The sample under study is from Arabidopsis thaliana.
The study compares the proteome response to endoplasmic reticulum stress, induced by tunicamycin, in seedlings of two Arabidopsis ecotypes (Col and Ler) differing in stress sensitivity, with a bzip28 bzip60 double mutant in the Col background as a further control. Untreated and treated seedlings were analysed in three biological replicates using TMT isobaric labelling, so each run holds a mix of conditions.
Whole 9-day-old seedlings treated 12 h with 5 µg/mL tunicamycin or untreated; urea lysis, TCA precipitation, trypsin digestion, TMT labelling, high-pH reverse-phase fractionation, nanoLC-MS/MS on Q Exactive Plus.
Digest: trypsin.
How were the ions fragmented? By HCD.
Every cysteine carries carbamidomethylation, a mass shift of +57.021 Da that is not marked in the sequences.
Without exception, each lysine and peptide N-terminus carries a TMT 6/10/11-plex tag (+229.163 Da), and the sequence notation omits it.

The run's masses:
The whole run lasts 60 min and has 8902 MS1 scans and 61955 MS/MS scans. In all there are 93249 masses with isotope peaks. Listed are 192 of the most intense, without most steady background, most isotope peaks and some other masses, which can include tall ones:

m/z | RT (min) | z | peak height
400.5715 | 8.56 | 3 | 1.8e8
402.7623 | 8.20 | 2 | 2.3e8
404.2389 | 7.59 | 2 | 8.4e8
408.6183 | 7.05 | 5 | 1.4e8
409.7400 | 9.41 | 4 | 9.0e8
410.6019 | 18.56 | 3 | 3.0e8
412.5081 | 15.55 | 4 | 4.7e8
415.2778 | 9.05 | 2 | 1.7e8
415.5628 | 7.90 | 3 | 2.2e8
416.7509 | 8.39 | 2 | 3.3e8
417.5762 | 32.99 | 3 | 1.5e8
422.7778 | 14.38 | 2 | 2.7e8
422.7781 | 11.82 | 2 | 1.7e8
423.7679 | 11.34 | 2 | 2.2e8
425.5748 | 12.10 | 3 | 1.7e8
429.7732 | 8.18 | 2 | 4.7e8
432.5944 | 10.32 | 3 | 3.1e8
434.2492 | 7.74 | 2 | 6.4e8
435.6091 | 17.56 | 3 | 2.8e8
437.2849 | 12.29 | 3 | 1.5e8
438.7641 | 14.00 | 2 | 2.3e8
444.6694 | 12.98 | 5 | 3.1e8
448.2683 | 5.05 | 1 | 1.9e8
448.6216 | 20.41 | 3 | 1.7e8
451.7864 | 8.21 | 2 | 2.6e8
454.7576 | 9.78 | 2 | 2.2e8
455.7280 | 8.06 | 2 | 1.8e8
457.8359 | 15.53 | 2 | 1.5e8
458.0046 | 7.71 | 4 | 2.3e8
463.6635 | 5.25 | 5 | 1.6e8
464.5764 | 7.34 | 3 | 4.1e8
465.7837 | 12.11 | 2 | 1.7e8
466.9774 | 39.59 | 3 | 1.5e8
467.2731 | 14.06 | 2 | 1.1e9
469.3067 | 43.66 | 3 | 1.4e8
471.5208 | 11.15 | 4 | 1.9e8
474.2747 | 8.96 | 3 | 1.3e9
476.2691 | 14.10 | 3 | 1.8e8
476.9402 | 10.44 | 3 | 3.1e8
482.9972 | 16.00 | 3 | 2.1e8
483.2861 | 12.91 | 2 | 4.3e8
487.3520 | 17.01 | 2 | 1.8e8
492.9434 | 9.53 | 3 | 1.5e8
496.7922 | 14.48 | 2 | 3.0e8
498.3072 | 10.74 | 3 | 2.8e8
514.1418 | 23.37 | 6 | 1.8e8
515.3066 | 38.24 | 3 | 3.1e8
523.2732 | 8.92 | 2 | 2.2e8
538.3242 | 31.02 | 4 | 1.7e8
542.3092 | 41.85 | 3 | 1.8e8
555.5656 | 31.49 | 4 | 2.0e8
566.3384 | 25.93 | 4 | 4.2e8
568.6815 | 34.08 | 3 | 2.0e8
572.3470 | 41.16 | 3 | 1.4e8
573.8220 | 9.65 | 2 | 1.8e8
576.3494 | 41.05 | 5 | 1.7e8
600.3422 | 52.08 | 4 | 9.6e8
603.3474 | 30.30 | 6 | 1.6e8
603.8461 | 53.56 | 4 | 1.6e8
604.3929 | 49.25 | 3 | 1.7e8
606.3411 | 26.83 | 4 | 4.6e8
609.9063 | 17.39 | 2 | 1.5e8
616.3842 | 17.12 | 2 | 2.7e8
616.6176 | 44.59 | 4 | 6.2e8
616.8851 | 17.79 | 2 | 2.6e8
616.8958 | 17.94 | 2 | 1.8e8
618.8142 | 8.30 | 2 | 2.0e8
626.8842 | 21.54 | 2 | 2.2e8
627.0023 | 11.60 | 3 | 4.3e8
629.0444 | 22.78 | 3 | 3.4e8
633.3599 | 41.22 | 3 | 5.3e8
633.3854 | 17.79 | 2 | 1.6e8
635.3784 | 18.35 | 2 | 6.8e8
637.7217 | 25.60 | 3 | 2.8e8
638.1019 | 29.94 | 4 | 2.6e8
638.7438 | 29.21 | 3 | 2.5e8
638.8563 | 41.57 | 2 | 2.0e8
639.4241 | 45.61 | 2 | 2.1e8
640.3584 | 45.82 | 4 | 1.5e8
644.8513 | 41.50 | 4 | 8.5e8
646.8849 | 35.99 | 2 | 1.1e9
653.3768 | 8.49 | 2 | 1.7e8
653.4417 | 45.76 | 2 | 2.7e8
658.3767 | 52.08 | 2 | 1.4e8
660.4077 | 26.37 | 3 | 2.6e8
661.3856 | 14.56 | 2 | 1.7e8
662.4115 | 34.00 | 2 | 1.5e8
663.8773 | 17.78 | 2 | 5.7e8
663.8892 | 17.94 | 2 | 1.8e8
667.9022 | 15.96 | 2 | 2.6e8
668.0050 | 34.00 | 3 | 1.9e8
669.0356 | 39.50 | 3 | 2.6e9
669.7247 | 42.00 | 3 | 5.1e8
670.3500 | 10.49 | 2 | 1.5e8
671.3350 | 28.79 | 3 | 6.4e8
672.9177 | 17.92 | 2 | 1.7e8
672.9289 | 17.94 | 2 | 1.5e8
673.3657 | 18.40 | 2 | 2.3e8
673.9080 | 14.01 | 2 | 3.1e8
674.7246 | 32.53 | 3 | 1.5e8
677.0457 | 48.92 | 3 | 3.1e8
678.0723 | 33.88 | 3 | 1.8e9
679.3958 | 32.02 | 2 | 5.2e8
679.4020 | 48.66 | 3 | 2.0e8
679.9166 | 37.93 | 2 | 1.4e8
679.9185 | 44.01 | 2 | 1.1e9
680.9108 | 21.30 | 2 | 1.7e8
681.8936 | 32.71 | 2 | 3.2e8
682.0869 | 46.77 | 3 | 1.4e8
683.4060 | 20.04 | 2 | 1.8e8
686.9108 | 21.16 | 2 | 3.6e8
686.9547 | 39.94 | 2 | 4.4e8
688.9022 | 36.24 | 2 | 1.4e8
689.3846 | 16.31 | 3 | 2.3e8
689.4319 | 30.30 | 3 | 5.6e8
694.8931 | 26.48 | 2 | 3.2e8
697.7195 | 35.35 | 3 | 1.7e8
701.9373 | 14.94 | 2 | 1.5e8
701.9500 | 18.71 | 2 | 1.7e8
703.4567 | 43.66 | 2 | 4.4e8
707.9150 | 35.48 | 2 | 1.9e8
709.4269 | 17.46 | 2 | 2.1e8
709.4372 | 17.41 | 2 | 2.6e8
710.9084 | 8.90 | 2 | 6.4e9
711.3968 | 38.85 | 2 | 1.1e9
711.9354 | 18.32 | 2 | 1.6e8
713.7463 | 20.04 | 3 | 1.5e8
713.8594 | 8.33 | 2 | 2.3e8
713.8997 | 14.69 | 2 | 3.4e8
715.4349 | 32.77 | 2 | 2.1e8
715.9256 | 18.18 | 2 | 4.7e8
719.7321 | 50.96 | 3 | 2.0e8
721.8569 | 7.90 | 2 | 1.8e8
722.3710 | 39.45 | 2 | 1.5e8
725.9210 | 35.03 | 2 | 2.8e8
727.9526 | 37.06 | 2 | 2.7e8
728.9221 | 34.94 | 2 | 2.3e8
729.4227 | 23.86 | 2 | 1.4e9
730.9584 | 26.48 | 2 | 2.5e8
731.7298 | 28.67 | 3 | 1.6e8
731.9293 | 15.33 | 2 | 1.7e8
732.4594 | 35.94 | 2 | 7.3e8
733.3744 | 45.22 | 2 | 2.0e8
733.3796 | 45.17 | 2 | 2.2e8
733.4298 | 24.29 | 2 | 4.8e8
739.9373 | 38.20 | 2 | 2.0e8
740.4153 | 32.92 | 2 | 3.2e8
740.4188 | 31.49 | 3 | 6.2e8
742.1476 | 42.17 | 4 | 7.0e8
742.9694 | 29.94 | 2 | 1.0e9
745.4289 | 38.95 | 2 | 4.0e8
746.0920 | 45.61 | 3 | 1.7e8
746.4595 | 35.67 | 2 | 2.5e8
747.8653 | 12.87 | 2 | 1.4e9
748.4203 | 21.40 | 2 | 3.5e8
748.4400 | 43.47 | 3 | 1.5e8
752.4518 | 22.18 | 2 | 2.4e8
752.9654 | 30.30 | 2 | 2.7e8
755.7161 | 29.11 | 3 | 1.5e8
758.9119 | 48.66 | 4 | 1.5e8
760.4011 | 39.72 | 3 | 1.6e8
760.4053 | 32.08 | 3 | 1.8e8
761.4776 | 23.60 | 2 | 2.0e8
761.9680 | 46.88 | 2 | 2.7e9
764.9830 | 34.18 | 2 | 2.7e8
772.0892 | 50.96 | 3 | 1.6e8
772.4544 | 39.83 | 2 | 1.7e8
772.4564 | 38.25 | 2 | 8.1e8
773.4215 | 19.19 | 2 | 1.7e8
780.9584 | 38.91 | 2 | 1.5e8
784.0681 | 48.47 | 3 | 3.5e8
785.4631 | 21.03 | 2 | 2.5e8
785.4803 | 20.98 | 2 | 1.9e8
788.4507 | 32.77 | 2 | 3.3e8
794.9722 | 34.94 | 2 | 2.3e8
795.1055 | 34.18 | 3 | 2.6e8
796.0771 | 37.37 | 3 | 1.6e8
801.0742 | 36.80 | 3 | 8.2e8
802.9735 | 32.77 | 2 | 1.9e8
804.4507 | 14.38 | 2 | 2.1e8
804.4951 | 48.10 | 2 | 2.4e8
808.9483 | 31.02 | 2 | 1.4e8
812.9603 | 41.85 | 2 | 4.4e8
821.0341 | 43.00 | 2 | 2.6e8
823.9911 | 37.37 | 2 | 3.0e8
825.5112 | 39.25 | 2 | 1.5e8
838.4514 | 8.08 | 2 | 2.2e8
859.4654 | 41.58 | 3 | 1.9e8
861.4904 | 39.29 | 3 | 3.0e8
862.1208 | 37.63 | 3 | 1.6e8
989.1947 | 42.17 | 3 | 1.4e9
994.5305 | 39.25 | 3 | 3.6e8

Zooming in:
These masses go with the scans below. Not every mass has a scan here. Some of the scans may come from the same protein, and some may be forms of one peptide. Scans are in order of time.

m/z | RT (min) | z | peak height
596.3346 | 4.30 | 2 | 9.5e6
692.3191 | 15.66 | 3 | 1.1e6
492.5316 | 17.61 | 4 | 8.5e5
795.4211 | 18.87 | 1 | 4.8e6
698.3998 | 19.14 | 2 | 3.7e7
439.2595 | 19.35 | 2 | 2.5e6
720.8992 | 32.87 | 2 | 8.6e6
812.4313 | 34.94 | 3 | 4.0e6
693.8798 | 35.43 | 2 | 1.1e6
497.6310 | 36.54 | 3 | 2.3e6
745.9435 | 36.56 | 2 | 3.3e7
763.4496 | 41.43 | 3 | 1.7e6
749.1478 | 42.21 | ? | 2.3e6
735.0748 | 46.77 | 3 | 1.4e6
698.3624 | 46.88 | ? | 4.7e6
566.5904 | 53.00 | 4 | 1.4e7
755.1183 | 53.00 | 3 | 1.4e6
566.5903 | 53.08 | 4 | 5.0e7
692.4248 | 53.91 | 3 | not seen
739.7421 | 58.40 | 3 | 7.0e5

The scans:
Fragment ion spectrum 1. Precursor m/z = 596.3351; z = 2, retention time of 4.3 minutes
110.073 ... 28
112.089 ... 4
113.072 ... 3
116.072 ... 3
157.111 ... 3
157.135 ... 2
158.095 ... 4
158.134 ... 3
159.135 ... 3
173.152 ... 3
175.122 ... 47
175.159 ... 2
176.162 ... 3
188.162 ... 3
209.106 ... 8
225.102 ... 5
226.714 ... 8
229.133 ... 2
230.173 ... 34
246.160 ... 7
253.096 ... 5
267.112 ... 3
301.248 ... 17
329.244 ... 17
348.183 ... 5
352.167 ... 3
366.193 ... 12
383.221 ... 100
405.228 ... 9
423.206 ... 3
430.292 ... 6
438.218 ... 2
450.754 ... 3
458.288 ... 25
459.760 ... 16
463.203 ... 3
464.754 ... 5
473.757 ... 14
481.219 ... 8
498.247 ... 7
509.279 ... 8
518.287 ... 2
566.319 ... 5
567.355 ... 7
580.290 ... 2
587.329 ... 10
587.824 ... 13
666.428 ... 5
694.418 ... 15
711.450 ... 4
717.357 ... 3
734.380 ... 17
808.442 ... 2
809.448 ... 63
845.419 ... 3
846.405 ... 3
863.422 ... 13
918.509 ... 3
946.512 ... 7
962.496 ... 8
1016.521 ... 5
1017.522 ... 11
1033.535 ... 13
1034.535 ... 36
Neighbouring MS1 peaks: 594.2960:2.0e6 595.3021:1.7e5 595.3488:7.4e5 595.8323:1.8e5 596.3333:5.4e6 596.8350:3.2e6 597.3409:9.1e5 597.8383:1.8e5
Peptide: VEHVDHAR, 99%
Labelled peaks:
mz,ion
383.221,y(3)
809.448,b(5)
175.122,y(1)
230.173,cleaved tag
110.073,imm(H)
458.288,b(2)
301.248,a(1)
329.244,b(1)
734.380,y(6)
694.418,b(4)
473.757,b(6)(2+)
863.422,y(7)
587.824,p-17(2+)
366.193,y(3)-17
587.329,p-18(2+)
405.228,b(5)(2+)
209.106,int HA
509.279,b(7)(2+)
481.219,y(4)-17
567.355,a(3)
246.160,y(2)
946.512,b(6)
498.247,y(4)
430.292,a(2)
253.096,int DH
464.754,b(6)-18(2+)
225.102,int DH-28
666.428,a(4)
112.089,imm(R-17)
158.095,y(1)-17
918.509,a(6)
352.167,int HVD
157.111,y(1)-18
717.357,y(6)-17
423.206,y(7)-18(2+)
846.405,y(7)-17
845.419,y(7)-18
267.112,int EH
580.290,y(5)-17
229.133,y(2)-17

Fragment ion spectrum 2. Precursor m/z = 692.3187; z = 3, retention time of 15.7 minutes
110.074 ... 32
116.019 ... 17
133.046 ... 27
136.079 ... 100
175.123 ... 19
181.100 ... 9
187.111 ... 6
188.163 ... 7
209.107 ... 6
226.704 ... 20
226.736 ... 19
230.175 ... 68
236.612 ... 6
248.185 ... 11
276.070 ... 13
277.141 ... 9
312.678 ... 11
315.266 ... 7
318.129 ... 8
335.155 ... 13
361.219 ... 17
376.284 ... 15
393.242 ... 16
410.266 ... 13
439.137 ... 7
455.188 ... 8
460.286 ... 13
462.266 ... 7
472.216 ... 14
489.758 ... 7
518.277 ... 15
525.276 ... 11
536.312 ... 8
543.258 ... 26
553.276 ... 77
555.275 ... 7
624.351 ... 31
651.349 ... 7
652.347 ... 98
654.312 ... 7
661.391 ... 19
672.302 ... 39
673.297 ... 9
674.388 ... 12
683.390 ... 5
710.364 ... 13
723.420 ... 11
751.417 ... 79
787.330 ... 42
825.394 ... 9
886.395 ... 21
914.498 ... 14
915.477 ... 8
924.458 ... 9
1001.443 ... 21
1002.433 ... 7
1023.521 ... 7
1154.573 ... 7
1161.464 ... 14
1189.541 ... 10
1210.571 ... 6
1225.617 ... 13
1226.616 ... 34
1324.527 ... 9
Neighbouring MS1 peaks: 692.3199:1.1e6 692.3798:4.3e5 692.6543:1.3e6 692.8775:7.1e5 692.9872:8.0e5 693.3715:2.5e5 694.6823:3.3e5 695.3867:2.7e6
Peptide: YCVVYCDVDEAHCR, 99%
Labelled peaks:
mz,ion
136.079,imm(Y)
652.347,b(3)
751.417,b(4)
553.276,b(2)
230.175,cleaved tag
787.330,y(6)
672.302,y(5)
110.074,imm(H)
624.351,a(3)
133.046,imm(C(cam))
543.258,y(4)
886.395,y(7)
1001.443,y(8)
175.123,y(1)
393.242,b(1)
1161.464,y(9)
472.216,y(3)
914.498,b(5)
276.070,int CD
335.155,y(2)
525.276,a(2)
723.420,a(4)
1189.541,b(7)
673.297,y(5) iso1
1324.527,y(10)
318.129,y(2)-17
455.188,y(3)-17
439.137,int YCD
1002.433,y(8) iso1
209.107,int AH
236.612,y(3)(2+)

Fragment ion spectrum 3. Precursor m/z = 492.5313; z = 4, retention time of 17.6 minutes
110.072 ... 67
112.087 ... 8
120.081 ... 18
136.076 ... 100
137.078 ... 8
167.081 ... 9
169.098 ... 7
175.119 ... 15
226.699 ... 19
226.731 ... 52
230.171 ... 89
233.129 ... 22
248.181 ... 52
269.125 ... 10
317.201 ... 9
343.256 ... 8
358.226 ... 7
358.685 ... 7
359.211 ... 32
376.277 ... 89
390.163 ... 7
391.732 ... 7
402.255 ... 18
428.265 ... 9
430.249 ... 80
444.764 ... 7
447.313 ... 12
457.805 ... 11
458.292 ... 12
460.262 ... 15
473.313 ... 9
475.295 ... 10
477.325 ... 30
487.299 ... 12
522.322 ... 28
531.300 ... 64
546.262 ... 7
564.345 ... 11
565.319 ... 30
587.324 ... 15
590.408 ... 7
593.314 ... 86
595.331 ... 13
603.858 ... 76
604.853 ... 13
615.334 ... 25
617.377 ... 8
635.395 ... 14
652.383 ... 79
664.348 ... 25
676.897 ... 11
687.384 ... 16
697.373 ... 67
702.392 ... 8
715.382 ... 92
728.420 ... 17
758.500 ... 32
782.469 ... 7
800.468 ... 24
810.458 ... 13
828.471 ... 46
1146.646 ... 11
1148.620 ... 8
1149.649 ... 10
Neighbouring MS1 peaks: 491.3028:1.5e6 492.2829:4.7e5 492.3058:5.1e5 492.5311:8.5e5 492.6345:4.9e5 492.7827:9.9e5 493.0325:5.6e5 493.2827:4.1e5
Peptide: EAYAPYERPALTK, 90%
Labelled peaks:
mz,ion
136.076,imm(Y)
376.277,y(1)
230.171,cleaved tag
593.314,b(3)
430.249,b(2)
652.383,y(9)(2+)
603.858,y(8)(2+)
359.211,b(1)
758.500,y(5)
477.325,y(2)
565.319,a(3)
522.322,y(7)(2+)
664.348,b(4)
402.255,a(2)
457.805,y(6)(2+)
137.078,imm(Y) iso1
112.087,imm(R-17)
590.408,y(3)
390.163,int PYE
169.098,int AP
546.262,int PYER

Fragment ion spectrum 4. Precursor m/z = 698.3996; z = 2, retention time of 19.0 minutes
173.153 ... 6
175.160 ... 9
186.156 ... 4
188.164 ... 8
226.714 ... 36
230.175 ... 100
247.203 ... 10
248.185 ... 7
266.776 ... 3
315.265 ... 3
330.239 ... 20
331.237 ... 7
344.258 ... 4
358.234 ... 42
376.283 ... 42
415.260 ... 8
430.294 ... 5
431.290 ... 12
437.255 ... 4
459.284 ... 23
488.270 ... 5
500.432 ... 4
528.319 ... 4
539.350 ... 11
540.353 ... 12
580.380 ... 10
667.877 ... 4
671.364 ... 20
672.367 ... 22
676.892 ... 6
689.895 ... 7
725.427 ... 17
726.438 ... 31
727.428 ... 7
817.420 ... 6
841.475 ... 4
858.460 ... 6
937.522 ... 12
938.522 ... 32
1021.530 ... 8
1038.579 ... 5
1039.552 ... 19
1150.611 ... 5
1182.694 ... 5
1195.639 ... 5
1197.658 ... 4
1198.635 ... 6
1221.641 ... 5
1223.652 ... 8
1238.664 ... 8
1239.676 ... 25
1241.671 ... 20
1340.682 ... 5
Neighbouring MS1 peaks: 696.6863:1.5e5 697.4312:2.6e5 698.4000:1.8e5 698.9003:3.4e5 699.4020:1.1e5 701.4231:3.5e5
Peptide: QTPDWYK, 99%
Labelled peaks:
mz,ion
230.175,cleaved tag
376.283,y(1)
358.234,b(1)
459.284,b(2)
330.239,a(1)
671.364,b(4)
725.427,y(3)
937.522,y(5)
431.290,a(2)
539.350,y(2)
1021.530,y(6)-17
689.895,p-17(2+)
331.237,a(1) iso1
1038.579,y(6)

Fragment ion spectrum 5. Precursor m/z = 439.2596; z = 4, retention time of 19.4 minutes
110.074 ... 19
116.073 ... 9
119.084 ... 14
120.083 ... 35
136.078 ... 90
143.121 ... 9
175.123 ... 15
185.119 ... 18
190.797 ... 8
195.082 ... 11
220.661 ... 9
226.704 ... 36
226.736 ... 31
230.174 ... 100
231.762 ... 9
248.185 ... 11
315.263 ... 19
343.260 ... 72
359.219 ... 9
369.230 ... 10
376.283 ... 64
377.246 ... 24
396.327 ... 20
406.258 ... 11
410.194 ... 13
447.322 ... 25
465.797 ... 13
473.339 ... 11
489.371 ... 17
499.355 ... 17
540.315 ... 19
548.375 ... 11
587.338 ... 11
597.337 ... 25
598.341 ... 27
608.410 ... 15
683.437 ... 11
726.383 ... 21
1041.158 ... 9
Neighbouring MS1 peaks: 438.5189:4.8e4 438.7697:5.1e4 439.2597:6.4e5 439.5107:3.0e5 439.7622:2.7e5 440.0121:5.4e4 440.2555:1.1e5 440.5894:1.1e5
Peptide: no peptide assigned

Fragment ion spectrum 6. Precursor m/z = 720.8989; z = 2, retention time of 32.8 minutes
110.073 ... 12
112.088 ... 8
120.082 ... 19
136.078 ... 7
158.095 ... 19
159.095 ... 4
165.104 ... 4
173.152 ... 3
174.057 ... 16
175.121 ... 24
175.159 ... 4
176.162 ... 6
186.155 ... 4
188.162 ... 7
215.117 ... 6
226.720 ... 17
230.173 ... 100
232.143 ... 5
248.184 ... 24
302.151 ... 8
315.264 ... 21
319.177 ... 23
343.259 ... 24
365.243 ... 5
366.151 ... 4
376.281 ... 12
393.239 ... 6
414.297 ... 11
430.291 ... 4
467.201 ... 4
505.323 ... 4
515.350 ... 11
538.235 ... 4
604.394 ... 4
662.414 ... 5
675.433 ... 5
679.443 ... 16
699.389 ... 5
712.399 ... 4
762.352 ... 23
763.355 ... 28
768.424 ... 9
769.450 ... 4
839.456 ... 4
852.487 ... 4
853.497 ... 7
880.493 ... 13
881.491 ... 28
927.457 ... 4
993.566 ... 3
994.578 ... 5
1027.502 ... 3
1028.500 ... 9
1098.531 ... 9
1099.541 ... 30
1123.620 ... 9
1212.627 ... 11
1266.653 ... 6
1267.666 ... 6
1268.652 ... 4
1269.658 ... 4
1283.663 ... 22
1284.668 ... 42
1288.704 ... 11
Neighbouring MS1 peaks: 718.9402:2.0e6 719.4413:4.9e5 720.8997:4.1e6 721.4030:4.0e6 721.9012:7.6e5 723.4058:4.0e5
Peptide: IATFW[Dioxidation]IESGR, 90%
Labelled peaks:
mz,ion
230.173,cleaved tag
175.121,y(1)
343.259,b(1)
762.352,y(6)-17
319.177,y(3)
315.264,a(1)
120.082,imm(F)
158.095,y(1)-17
880.493,b(5)
414.297,b(2)
515.350,b(3)
1098.531,y(9)
112.088,imm(R-17)
302.151,y(3)-17
1267.666,b(9) iso1
1266.653,b(9)
215.117,y(2)-17
232.143,y(2)
662.414,b(4)
712.399,p-17(2+)
1269.658,b(9) iso3
467.201,int TFW[Dioxidation]
1268.652,b(9) iso2
538.235,int ATFW[Dioxidation]
159.095,imm(W)
852.487,a(5)
993.566,b(6)
1027.502,y(8)

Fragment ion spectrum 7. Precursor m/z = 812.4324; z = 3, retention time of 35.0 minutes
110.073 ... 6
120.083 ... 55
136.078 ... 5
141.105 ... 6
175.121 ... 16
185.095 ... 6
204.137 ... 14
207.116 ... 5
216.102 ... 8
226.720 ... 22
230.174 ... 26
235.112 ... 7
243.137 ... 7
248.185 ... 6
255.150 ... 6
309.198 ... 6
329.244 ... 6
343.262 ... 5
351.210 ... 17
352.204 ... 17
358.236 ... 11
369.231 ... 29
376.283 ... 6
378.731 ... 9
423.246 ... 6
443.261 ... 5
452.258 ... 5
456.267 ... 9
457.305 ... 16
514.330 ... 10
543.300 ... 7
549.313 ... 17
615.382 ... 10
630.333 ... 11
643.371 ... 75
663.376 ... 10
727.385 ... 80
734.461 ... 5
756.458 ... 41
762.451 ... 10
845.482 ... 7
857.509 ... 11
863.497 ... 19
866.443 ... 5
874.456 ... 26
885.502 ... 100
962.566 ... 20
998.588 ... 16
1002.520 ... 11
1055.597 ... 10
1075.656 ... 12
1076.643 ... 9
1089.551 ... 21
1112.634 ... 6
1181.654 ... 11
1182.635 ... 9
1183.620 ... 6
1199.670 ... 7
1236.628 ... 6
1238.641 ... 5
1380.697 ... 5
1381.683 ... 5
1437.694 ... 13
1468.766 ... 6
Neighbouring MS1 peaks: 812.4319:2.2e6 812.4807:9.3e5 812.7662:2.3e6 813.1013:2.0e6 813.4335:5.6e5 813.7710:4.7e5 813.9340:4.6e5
Peptide: GAVGELEIGGSFSQFPSSSPPR, 99%
Labelled peaks:
mz,ion
885.502,b(7)
727.385,y(7)
643.371,b(5)
120.083,imm(F)
756.458,b(6)
369.231,y(3)
874.456,y(8)
230.174,cleaved tag
1089.551,y(10)
352.204,y(3)-17
998.588,b(8)
175.121,y(1)
457.305,b(3)
1437.694,y(14)
857.509,a(7)
630.333,y(6)
1002.520,y(9)
1181.654,b(11)-18
358.236,b(2)
615.382,a(5)
514.330,b(4)
1055.597,b(9)
456.267,y(4)
216.102,int SQ
243.137,int EL
543.300,y(5)
1199.670,b(11)
235.112,int SF
1112.634,b(10)
1236.628,y(11)
255.150,y(2)-17
185.095,int PS
1380.697,y(13)
207.116,int SF-28
1381.683,y(13) iso1

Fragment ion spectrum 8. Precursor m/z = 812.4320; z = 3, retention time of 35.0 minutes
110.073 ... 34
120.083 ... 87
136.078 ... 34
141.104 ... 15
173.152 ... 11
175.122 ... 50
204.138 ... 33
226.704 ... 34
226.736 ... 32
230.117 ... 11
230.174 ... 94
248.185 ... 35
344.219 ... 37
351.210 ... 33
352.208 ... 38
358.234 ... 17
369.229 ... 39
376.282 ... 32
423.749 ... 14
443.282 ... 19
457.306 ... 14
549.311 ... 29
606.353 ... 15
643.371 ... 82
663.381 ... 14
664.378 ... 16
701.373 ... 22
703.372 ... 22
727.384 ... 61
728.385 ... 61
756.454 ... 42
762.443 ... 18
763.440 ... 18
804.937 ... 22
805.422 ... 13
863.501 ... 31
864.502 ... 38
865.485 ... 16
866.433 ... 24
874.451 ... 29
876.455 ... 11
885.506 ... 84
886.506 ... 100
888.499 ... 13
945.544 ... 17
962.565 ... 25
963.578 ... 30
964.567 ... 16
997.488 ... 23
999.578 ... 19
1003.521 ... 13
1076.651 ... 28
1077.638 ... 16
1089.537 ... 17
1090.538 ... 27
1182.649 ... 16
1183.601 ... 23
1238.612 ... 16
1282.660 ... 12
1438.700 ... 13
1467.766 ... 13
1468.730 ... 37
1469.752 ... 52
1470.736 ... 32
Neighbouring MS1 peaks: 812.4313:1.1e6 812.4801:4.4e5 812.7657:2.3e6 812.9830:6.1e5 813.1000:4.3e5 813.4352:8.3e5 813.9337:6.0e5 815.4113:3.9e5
The same precursor as scan 7 and at about the same time. The peaks in common include scan 7's b(5), b(6), b(7), y(1), y(3), y(7), y(8) and y(10).
Peptide: GAVGELEIGGSFSQFPSSSPPR, 90%
Labelled peaks:
mz,ion
230.174,cleaved tag
120.083,imm(F)
885.506,b(7)
643.371,b(5)
727.384,y(7)
175.122,y(1)
756.454,b(6)
369.229,y(3)
352.208,y(3)-17
874.451,y(8)
1089.537,y(10)
358.234,b(2)
457.306,b(3)

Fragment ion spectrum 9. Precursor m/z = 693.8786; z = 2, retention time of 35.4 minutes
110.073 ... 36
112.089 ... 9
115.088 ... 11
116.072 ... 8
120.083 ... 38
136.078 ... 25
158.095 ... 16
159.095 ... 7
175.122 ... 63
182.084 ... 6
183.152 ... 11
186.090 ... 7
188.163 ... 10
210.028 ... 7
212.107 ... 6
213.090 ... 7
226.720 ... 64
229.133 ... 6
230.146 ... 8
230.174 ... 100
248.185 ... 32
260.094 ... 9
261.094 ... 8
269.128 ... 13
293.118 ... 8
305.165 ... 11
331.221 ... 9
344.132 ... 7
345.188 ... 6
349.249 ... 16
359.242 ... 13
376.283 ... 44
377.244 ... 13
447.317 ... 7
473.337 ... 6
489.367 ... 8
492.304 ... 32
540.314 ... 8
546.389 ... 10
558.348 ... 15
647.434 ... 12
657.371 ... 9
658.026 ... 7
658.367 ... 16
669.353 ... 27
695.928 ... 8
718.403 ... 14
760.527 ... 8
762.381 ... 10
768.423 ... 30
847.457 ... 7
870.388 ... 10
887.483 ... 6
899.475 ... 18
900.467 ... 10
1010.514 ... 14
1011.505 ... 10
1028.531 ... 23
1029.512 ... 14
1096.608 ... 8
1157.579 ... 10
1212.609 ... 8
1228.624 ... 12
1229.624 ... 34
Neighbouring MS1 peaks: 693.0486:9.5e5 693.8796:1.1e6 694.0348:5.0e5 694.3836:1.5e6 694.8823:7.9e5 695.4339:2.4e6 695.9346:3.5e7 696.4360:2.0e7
Peptide: FYEVMEIAR, 99%
Labelled peaks:
mz,ion
230.174,cleaved tag
175.122,y(1)
120.083,imm(F)
768.423,b(4)
669.353,b(3)
136.078,imm(Y)
1028.531,b(6)
899.475,b(5)
158.095,y(1)-17
349.249,a(1)
1010.514,y(8)
718.403,y(6)
359.242,y(3)
377.244,b(1)
900.467,b(5) iso1
1011.505,y(8) iso1
112.089,imm(R-17)
1212.609,b(8)
540.314,b(2)
847.457,y(7)
229.133,y(2)-17

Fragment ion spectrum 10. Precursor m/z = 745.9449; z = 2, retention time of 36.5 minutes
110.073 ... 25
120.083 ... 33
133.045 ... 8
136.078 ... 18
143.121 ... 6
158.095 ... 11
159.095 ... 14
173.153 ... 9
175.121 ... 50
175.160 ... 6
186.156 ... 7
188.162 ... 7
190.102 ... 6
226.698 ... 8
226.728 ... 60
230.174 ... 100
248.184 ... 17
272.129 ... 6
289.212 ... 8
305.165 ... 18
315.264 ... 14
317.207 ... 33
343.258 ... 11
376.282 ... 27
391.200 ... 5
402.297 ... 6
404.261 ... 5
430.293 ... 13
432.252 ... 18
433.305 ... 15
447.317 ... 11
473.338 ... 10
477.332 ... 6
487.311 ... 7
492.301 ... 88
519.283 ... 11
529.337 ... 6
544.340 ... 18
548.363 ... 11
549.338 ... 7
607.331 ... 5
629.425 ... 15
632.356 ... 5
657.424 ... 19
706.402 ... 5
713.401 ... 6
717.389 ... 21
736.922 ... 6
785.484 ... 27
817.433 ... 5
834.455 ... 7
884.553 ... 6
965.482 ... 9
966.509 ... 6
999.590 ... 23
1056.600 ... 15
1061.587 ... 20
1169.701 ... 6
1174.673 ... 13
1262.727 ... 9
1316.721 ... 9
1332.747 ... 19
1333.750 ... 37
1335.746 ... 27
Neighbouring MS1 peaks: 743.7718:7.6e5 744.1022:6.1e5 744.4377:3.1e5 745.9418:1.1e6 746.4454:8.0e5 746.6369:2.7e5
Peptide: SIGGIQVDGLFR, 99%
Labelled peaks:
mz,ion
230.174,cleaved tag
492.301,y(4)
175.121,y(1)
120.083,imm(F)
317.207,b(1)
785.484,b(6)
999.590,b(8)
1061.587,y(10)
657.424,b(5)
544.340,b(4)
305.165,y(2)-17
1056.600,b(9)
629.425,a(5)
430.293,b(2)
1174.673,y(11)
158.095,y(1)-17
289.212,a(1)
834.455,y(7)
487.311,b(3)
402.297,a(2)
884.553,b(7)
1169.701,b(10)
272.129,int VDG
607.331,y(5)
817.433,y(7)-17
706.402,y(6)

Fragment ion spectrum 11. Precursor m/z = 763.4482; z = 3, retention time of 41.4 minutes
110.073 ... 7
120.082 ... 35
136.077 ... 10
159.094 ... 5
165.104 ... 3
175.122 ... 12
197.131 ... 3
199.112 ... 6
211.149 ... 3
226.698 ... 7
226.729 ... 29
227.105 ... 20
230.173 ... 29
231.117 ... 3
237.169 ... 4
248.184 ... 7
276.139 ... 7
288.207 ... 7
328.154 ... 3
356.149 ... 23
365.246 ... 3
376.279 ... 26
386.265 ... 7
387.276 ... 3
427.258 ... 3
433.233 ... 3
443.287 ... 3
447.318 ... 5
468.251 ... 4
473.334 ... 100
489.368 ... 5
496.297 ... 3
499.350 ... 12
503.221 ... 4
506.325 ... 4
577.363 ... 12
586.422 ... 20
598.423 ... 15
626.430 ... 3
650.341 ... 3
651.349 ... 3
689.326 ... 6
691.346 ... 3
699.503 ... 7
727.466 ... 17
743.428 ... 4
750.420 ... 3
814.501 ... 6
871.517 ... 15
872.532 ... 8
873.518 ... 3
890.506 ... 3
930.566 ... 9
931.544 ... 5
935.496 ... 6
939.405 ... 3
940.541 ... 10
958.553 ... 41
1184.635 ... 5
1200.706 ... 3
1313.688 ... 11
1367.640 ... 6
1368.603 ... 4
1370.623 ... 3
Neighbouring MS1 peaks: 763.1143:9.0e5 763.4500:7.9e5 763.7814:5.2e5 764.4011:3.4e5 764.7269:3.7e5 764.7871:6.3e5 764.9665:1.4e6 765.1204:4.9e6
Peptide: GVLVESGSPEEFQLLPK selected as M+1, 98%
Labelled peaks:
mz,ion
473.334,y(2)
958.553,b(8)
120.082,imm(F)
230.173,cleaved tag
376.279,y(1)
356.149,int PEE
227.105,int PE
586.422,y(3)
727.466,b(5)
598.423,b(4)
871.517,b(7)
499.350,b(3)
1313.688,b(11)
940.541,b(8)-18
930.566,a(8)
872.532,b(7) iso1
699.503,y(4)
276.139,int FQ
386.265,b(2)
814.501,b(6)
199.112,int PE-28
1184.635,b(10)
503.221,int PEEF
237.169,y(2)(2+)
387.276,b(2) iso1
211.149,int LP

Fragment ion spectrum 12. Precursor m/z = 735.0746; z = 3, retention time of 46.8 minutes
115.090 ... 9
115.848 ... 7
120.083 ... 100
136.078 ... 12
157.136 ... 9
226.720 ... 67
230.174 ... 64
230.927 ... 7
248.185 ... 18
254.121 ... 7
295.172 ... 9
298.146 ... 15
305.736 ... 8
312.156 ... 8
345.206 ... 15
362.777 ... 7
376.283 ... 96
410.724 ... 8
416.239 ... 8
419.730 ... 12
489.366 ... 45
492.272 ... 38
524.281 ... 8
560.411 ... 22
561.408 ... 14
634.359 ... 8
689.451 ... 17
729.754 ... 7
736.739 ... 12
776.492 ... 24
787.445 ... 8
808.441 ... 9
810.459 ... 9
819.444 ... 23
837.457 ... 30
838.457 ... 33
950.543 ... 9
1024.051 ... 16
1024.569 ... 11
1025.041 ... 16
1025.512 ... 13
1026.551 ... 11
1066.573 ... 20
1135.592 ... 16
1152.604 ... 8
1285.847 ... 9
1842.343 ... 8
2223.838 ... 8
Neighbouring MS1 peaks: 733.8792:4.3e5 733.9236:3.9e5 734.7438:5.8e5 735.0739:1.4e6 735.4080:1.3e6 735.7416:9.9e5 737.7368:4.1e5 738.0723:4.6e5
Peptide: DFPFTLDSFQSEAIK, 99%
Labelled peaks:
mz,ion
120.083,imm(F)
376.283,y(1)
230.174,cleaved tag
489.366,y(2)
492.272,b(2)
837.457,b(5)
776.492,y(5)
819.444,b(5)-18
560.411,y(3)
689.451,y(4)
345.206,b(1)
561.408,y(3) iso1
950.543,b(6)
1152.604,b(8)

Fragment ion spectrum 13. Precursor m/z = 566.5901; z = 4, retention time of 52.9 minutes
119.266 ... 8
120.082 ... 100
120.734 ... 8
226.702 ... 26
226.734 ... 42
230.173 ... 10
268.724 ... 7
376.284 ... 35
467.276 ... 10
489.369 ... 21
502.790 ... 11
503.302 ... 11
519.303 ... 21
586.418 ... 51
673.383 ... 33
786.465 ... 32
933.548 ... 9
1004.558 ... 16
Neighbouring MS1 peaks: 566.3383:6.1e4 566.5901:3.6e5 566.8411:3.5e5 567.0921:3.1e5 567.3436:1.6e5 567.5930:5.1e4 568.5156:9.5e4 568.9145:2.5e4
Peptide: TSTPGIFAIGDVAAFPLK, 90%
Labelled peaks:
mz,ion
120.082,imm(F)
586.418,y(3)
376.284,y(1)
673.383,b(5)
786.465,b(6)
519.303,b(3)
489.369,y(2)
1004.558,b(8)
230.173,cleaved tag
933.548,b(7)

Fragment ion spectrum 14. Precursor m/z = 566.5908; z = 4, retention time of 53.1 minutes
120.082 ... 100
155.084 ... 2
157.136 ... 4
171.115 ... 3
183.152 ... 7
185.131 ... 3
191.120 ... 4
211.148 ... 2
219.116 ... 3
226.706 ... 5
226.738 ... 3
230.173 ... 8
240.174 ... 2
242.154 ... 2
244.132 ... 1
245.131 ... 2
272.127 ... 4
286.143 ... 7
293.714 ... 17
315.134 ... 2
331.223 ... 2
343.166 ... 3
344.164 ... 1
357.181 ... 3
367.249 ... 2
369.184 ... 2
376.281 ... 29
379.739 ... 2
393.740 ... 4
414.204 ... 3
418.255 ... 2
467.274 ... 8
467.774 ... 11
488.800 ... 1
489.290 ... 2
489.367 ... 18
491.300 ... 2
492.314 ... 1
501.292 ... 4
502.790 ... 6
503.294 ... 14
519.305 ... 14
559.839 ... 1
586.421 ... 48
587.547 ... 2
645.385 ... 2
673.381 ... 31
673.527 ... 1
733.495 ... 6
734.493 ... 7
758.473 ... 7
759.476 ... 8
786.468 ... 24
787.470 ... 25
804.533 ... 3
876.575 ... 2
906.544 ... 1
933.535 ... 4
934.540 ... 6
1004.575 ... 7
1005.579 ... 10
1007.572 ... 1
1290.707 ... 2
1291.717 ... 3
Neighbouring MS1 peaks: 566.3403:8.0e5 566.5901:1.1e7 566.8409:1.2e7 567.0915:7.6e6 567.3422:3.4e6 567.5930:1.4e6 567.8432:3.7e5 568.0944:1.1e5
The same precursor as scan 13 and at about the same time. Shared peaks include scan 13's b(3), b(5), b(6), b(7), b(8), y(1), y(2) and y(3).
Peptide: TSTPGIFAIGDVAAFPLK, 99%
Labelled peaks:
mz,ion
120.082,imm(F)
586.421,y(3)
673.381,b(5)
376.281,y(1)
787.470,y(13)-17(2+)
786.468,b(6)
489.367,y(2)
293.714,y(3)(2+)
519.305,b(3)
230.173,cleaved tag
1004.575,b(8)
286.143,int STP
183.152,int PL-28
758.473,a(6)
733.495,y(4)
191.120,int FA-28
933.535,b(7)
272.127,int GDV
501.292,b(3)-18
157.136,int AI-28
219.116,int FA
171.115,int GI
185.131,int AI
804.533,y(5)
357.181,int AIGD
343.166,int STPG
211.148,int PL
242.154,int AIG
331.223,b(1)
155.084,int PG
367.249,y(4)(2+)
645.385,a(5)
245.131,int FP
418.255,b(2)

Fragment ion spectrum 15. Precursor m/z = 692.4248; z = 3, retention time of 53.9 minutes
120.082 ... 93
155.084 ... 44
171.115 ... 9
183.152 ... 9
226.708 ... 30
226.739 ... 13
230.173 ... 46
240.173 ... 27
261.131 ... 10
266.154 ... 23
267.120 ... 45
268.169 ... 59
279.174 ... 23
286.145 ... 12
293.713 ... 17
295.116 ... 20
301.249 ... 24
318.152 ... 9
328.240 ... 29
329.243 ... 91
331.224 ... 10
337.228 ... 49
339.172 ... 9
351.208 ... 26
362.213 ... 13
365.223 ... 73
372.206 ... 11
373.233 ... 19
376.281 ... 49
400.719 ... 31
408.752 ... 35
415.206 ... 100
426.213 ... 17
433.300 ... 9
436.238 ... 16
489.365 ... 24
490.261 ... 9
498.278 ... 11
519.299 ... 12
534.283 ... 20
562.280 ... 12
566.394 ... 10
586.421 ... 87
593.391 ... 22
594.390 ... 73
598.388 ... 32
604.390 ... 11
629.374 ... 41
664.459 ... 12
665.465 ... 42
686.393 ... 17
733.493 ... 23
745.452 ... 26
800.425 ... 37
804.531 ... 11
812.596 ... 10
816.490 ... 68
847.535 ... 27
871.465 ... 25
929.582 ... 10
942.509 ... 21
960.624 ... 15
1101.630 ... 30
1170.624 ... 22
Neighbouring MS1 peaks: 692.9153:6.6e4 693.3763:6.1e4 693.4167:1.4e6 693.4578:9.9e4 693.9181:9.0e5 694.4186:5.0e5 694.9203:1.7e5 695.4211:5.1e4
Relative to scan 13, the neutral mass is about 188.08 Da lighter. The peaks in common include scan 13's y(1), y(2) and y(3). Shifted by that mass: scan 13's b(3) to 331.224 (b(1) here), b(6) to 598.388 (b(4) here), b(7) to 745.452 (b(5) here), b(8) to 816.490 (b(6) here).
Peptide: TPGIFAIGDVAAFPLK, 99%
Labelled peaks:
mz,ion
120.082,imm(F)
586.421,y(3)
816.490,b(6)
268.169,int PGI
376.281,y(1)
230.173,cleaved tag
598.388,b(4)
1101.630,b(9)
745.452,b(5)
489.365,y(2)
733.493,y(4)
293.713,y(3)(2+)
286.145,int IGD
804.531,y(5)
331.224,b(1)
929.582,b(7)

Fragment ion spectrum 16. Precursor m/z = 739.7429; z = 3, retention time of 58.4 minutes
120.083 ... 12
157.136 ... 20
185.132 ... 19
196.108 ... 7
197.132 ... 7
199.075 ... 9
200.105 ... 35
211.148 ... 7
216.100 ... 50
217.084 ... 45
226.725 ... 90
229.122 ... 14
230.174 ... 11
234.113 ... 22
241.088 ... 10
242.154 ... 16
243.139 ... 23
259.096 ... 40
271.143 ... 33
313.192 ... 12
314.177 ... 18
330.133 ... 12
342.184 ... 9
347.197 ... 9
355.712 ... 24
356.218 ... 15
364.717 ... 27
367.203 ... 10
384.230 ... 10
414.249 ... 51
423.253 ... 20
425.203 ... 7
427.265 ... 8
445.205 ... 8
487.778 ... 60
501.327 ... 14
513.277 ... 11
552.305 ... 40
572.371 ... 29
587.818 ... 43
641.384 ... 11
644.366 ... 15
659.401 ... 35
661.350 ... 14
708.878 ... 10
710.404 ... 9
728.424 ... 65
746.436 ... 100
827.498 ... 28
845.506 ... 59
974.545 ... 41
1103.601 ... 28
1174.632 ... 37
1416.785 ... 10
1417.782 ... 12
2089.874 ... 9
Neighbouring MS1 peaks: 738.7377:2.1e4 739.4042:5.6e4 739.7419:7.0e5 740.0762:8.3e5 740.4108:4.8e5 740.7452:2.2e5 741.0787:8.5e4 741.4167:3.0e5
Peptide: LASASSVEEALEIAQAALQS, 99%
Labelled peaks:
mz,ion
746.436,b(6)
728.424,b(6)-18
845.506,b(7)
216.100,y(2)-18
217.084,y(2)-17
974.545,b(8)
259.096,int EE
1174.632,b(10)
200.105,int AQ
659.401,b(5)
271.143,int AQA
572.371,b(4)
827.498,b(7)-18
1103.601,b(9)
243.139,int LE
234.113,y(2)
157.136,int AL-28
185.132,int AL
314.177,int EAL
242.154,int LQ
356.218,int LEI
229.122,int VE
501.327,b(3)
313.192,int IAQ
1417.782,b(12) iso1
330.133,int EEA
641.384,b(5)-18
230.174,cleaved tag
1416.785,b(12)
384.230,int IAQA
241.088,int EE-18
347.197,y(3)
342.184,int AQAA
427.265,int ALEI
445.205,int SVEE

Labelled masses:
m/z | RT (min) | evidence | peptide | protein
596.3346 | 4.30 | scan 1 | VEHVDHAR | MDAR5 (or a close relative)
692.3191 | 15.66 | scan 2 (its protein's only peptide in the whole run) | YCVVYCDVDEAHCR | KTI12 (rests on one peptide)
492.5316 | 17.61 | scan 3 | EAYAPYERPALTK | MDAR5
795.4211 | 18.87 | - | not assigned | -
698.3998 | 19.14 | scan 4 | QTPDWYK | MDAR5
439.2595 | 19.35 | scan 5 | not assigned | -
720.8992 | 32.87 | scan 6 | IATFW[Dioxidation]IESGR | MDAR5
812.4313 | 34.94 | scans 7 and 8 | GAVGELEIGGSFSQFPSSSPPR | AT3g04650/F7O18_13 (Q9SR09)
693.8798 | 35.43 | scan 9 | FYEVMEIAR | MTR4
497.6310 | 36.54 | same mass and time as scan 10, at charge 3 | SIGGIQVDGLFR | MDAR5
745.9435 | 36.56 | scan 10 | SIGGIQVDGLFR | MDAR5
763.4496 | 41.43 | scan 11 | GVLVESGSPEEFQLLPK selected as M+1 | MDAR5
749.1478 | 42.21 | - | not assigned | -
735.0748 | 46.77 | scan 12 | DFPFTLDSFQSEAIK | MTR4
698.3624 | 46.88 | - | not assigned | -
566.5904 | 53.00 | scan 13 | TSTPGIFAIGDVAAFPLK | MDAR5
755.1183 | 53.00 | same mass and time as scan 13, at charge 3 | TSTPGIFAIGDVAAFPLK | MDAR5
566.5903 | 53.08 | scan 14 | TSTPGIFAIGDVAAFPLK | MDAR5
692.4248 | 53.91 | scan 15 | TPGIFAIGDVAAFPLK | MDAR5
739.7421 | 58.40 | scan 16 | LASASSVEEALEIAQAALQS | MDAR5

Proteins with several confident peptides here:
- Scans 1, 3, 4, 6, 10, 11, 13, 14, 15 and 16: 9 peptides of Monodehydroascorbate reductase, chloroplastic/mitochondrial (MDAR5, P92947). These scans cover residues 95-107, 134-140, 329-358, 366-373, 433-442, 445-461 and 474-493 of its 493 residues. 1 of the peptides could also come from a close relative.
- Scans 9 and 12: 2 peptides of DExH-box ATP-dependent RNA helicase DExH9 (MTR4, Q9XIF2). These scans cover residues 63-77 and 925-933 of its 988 residues.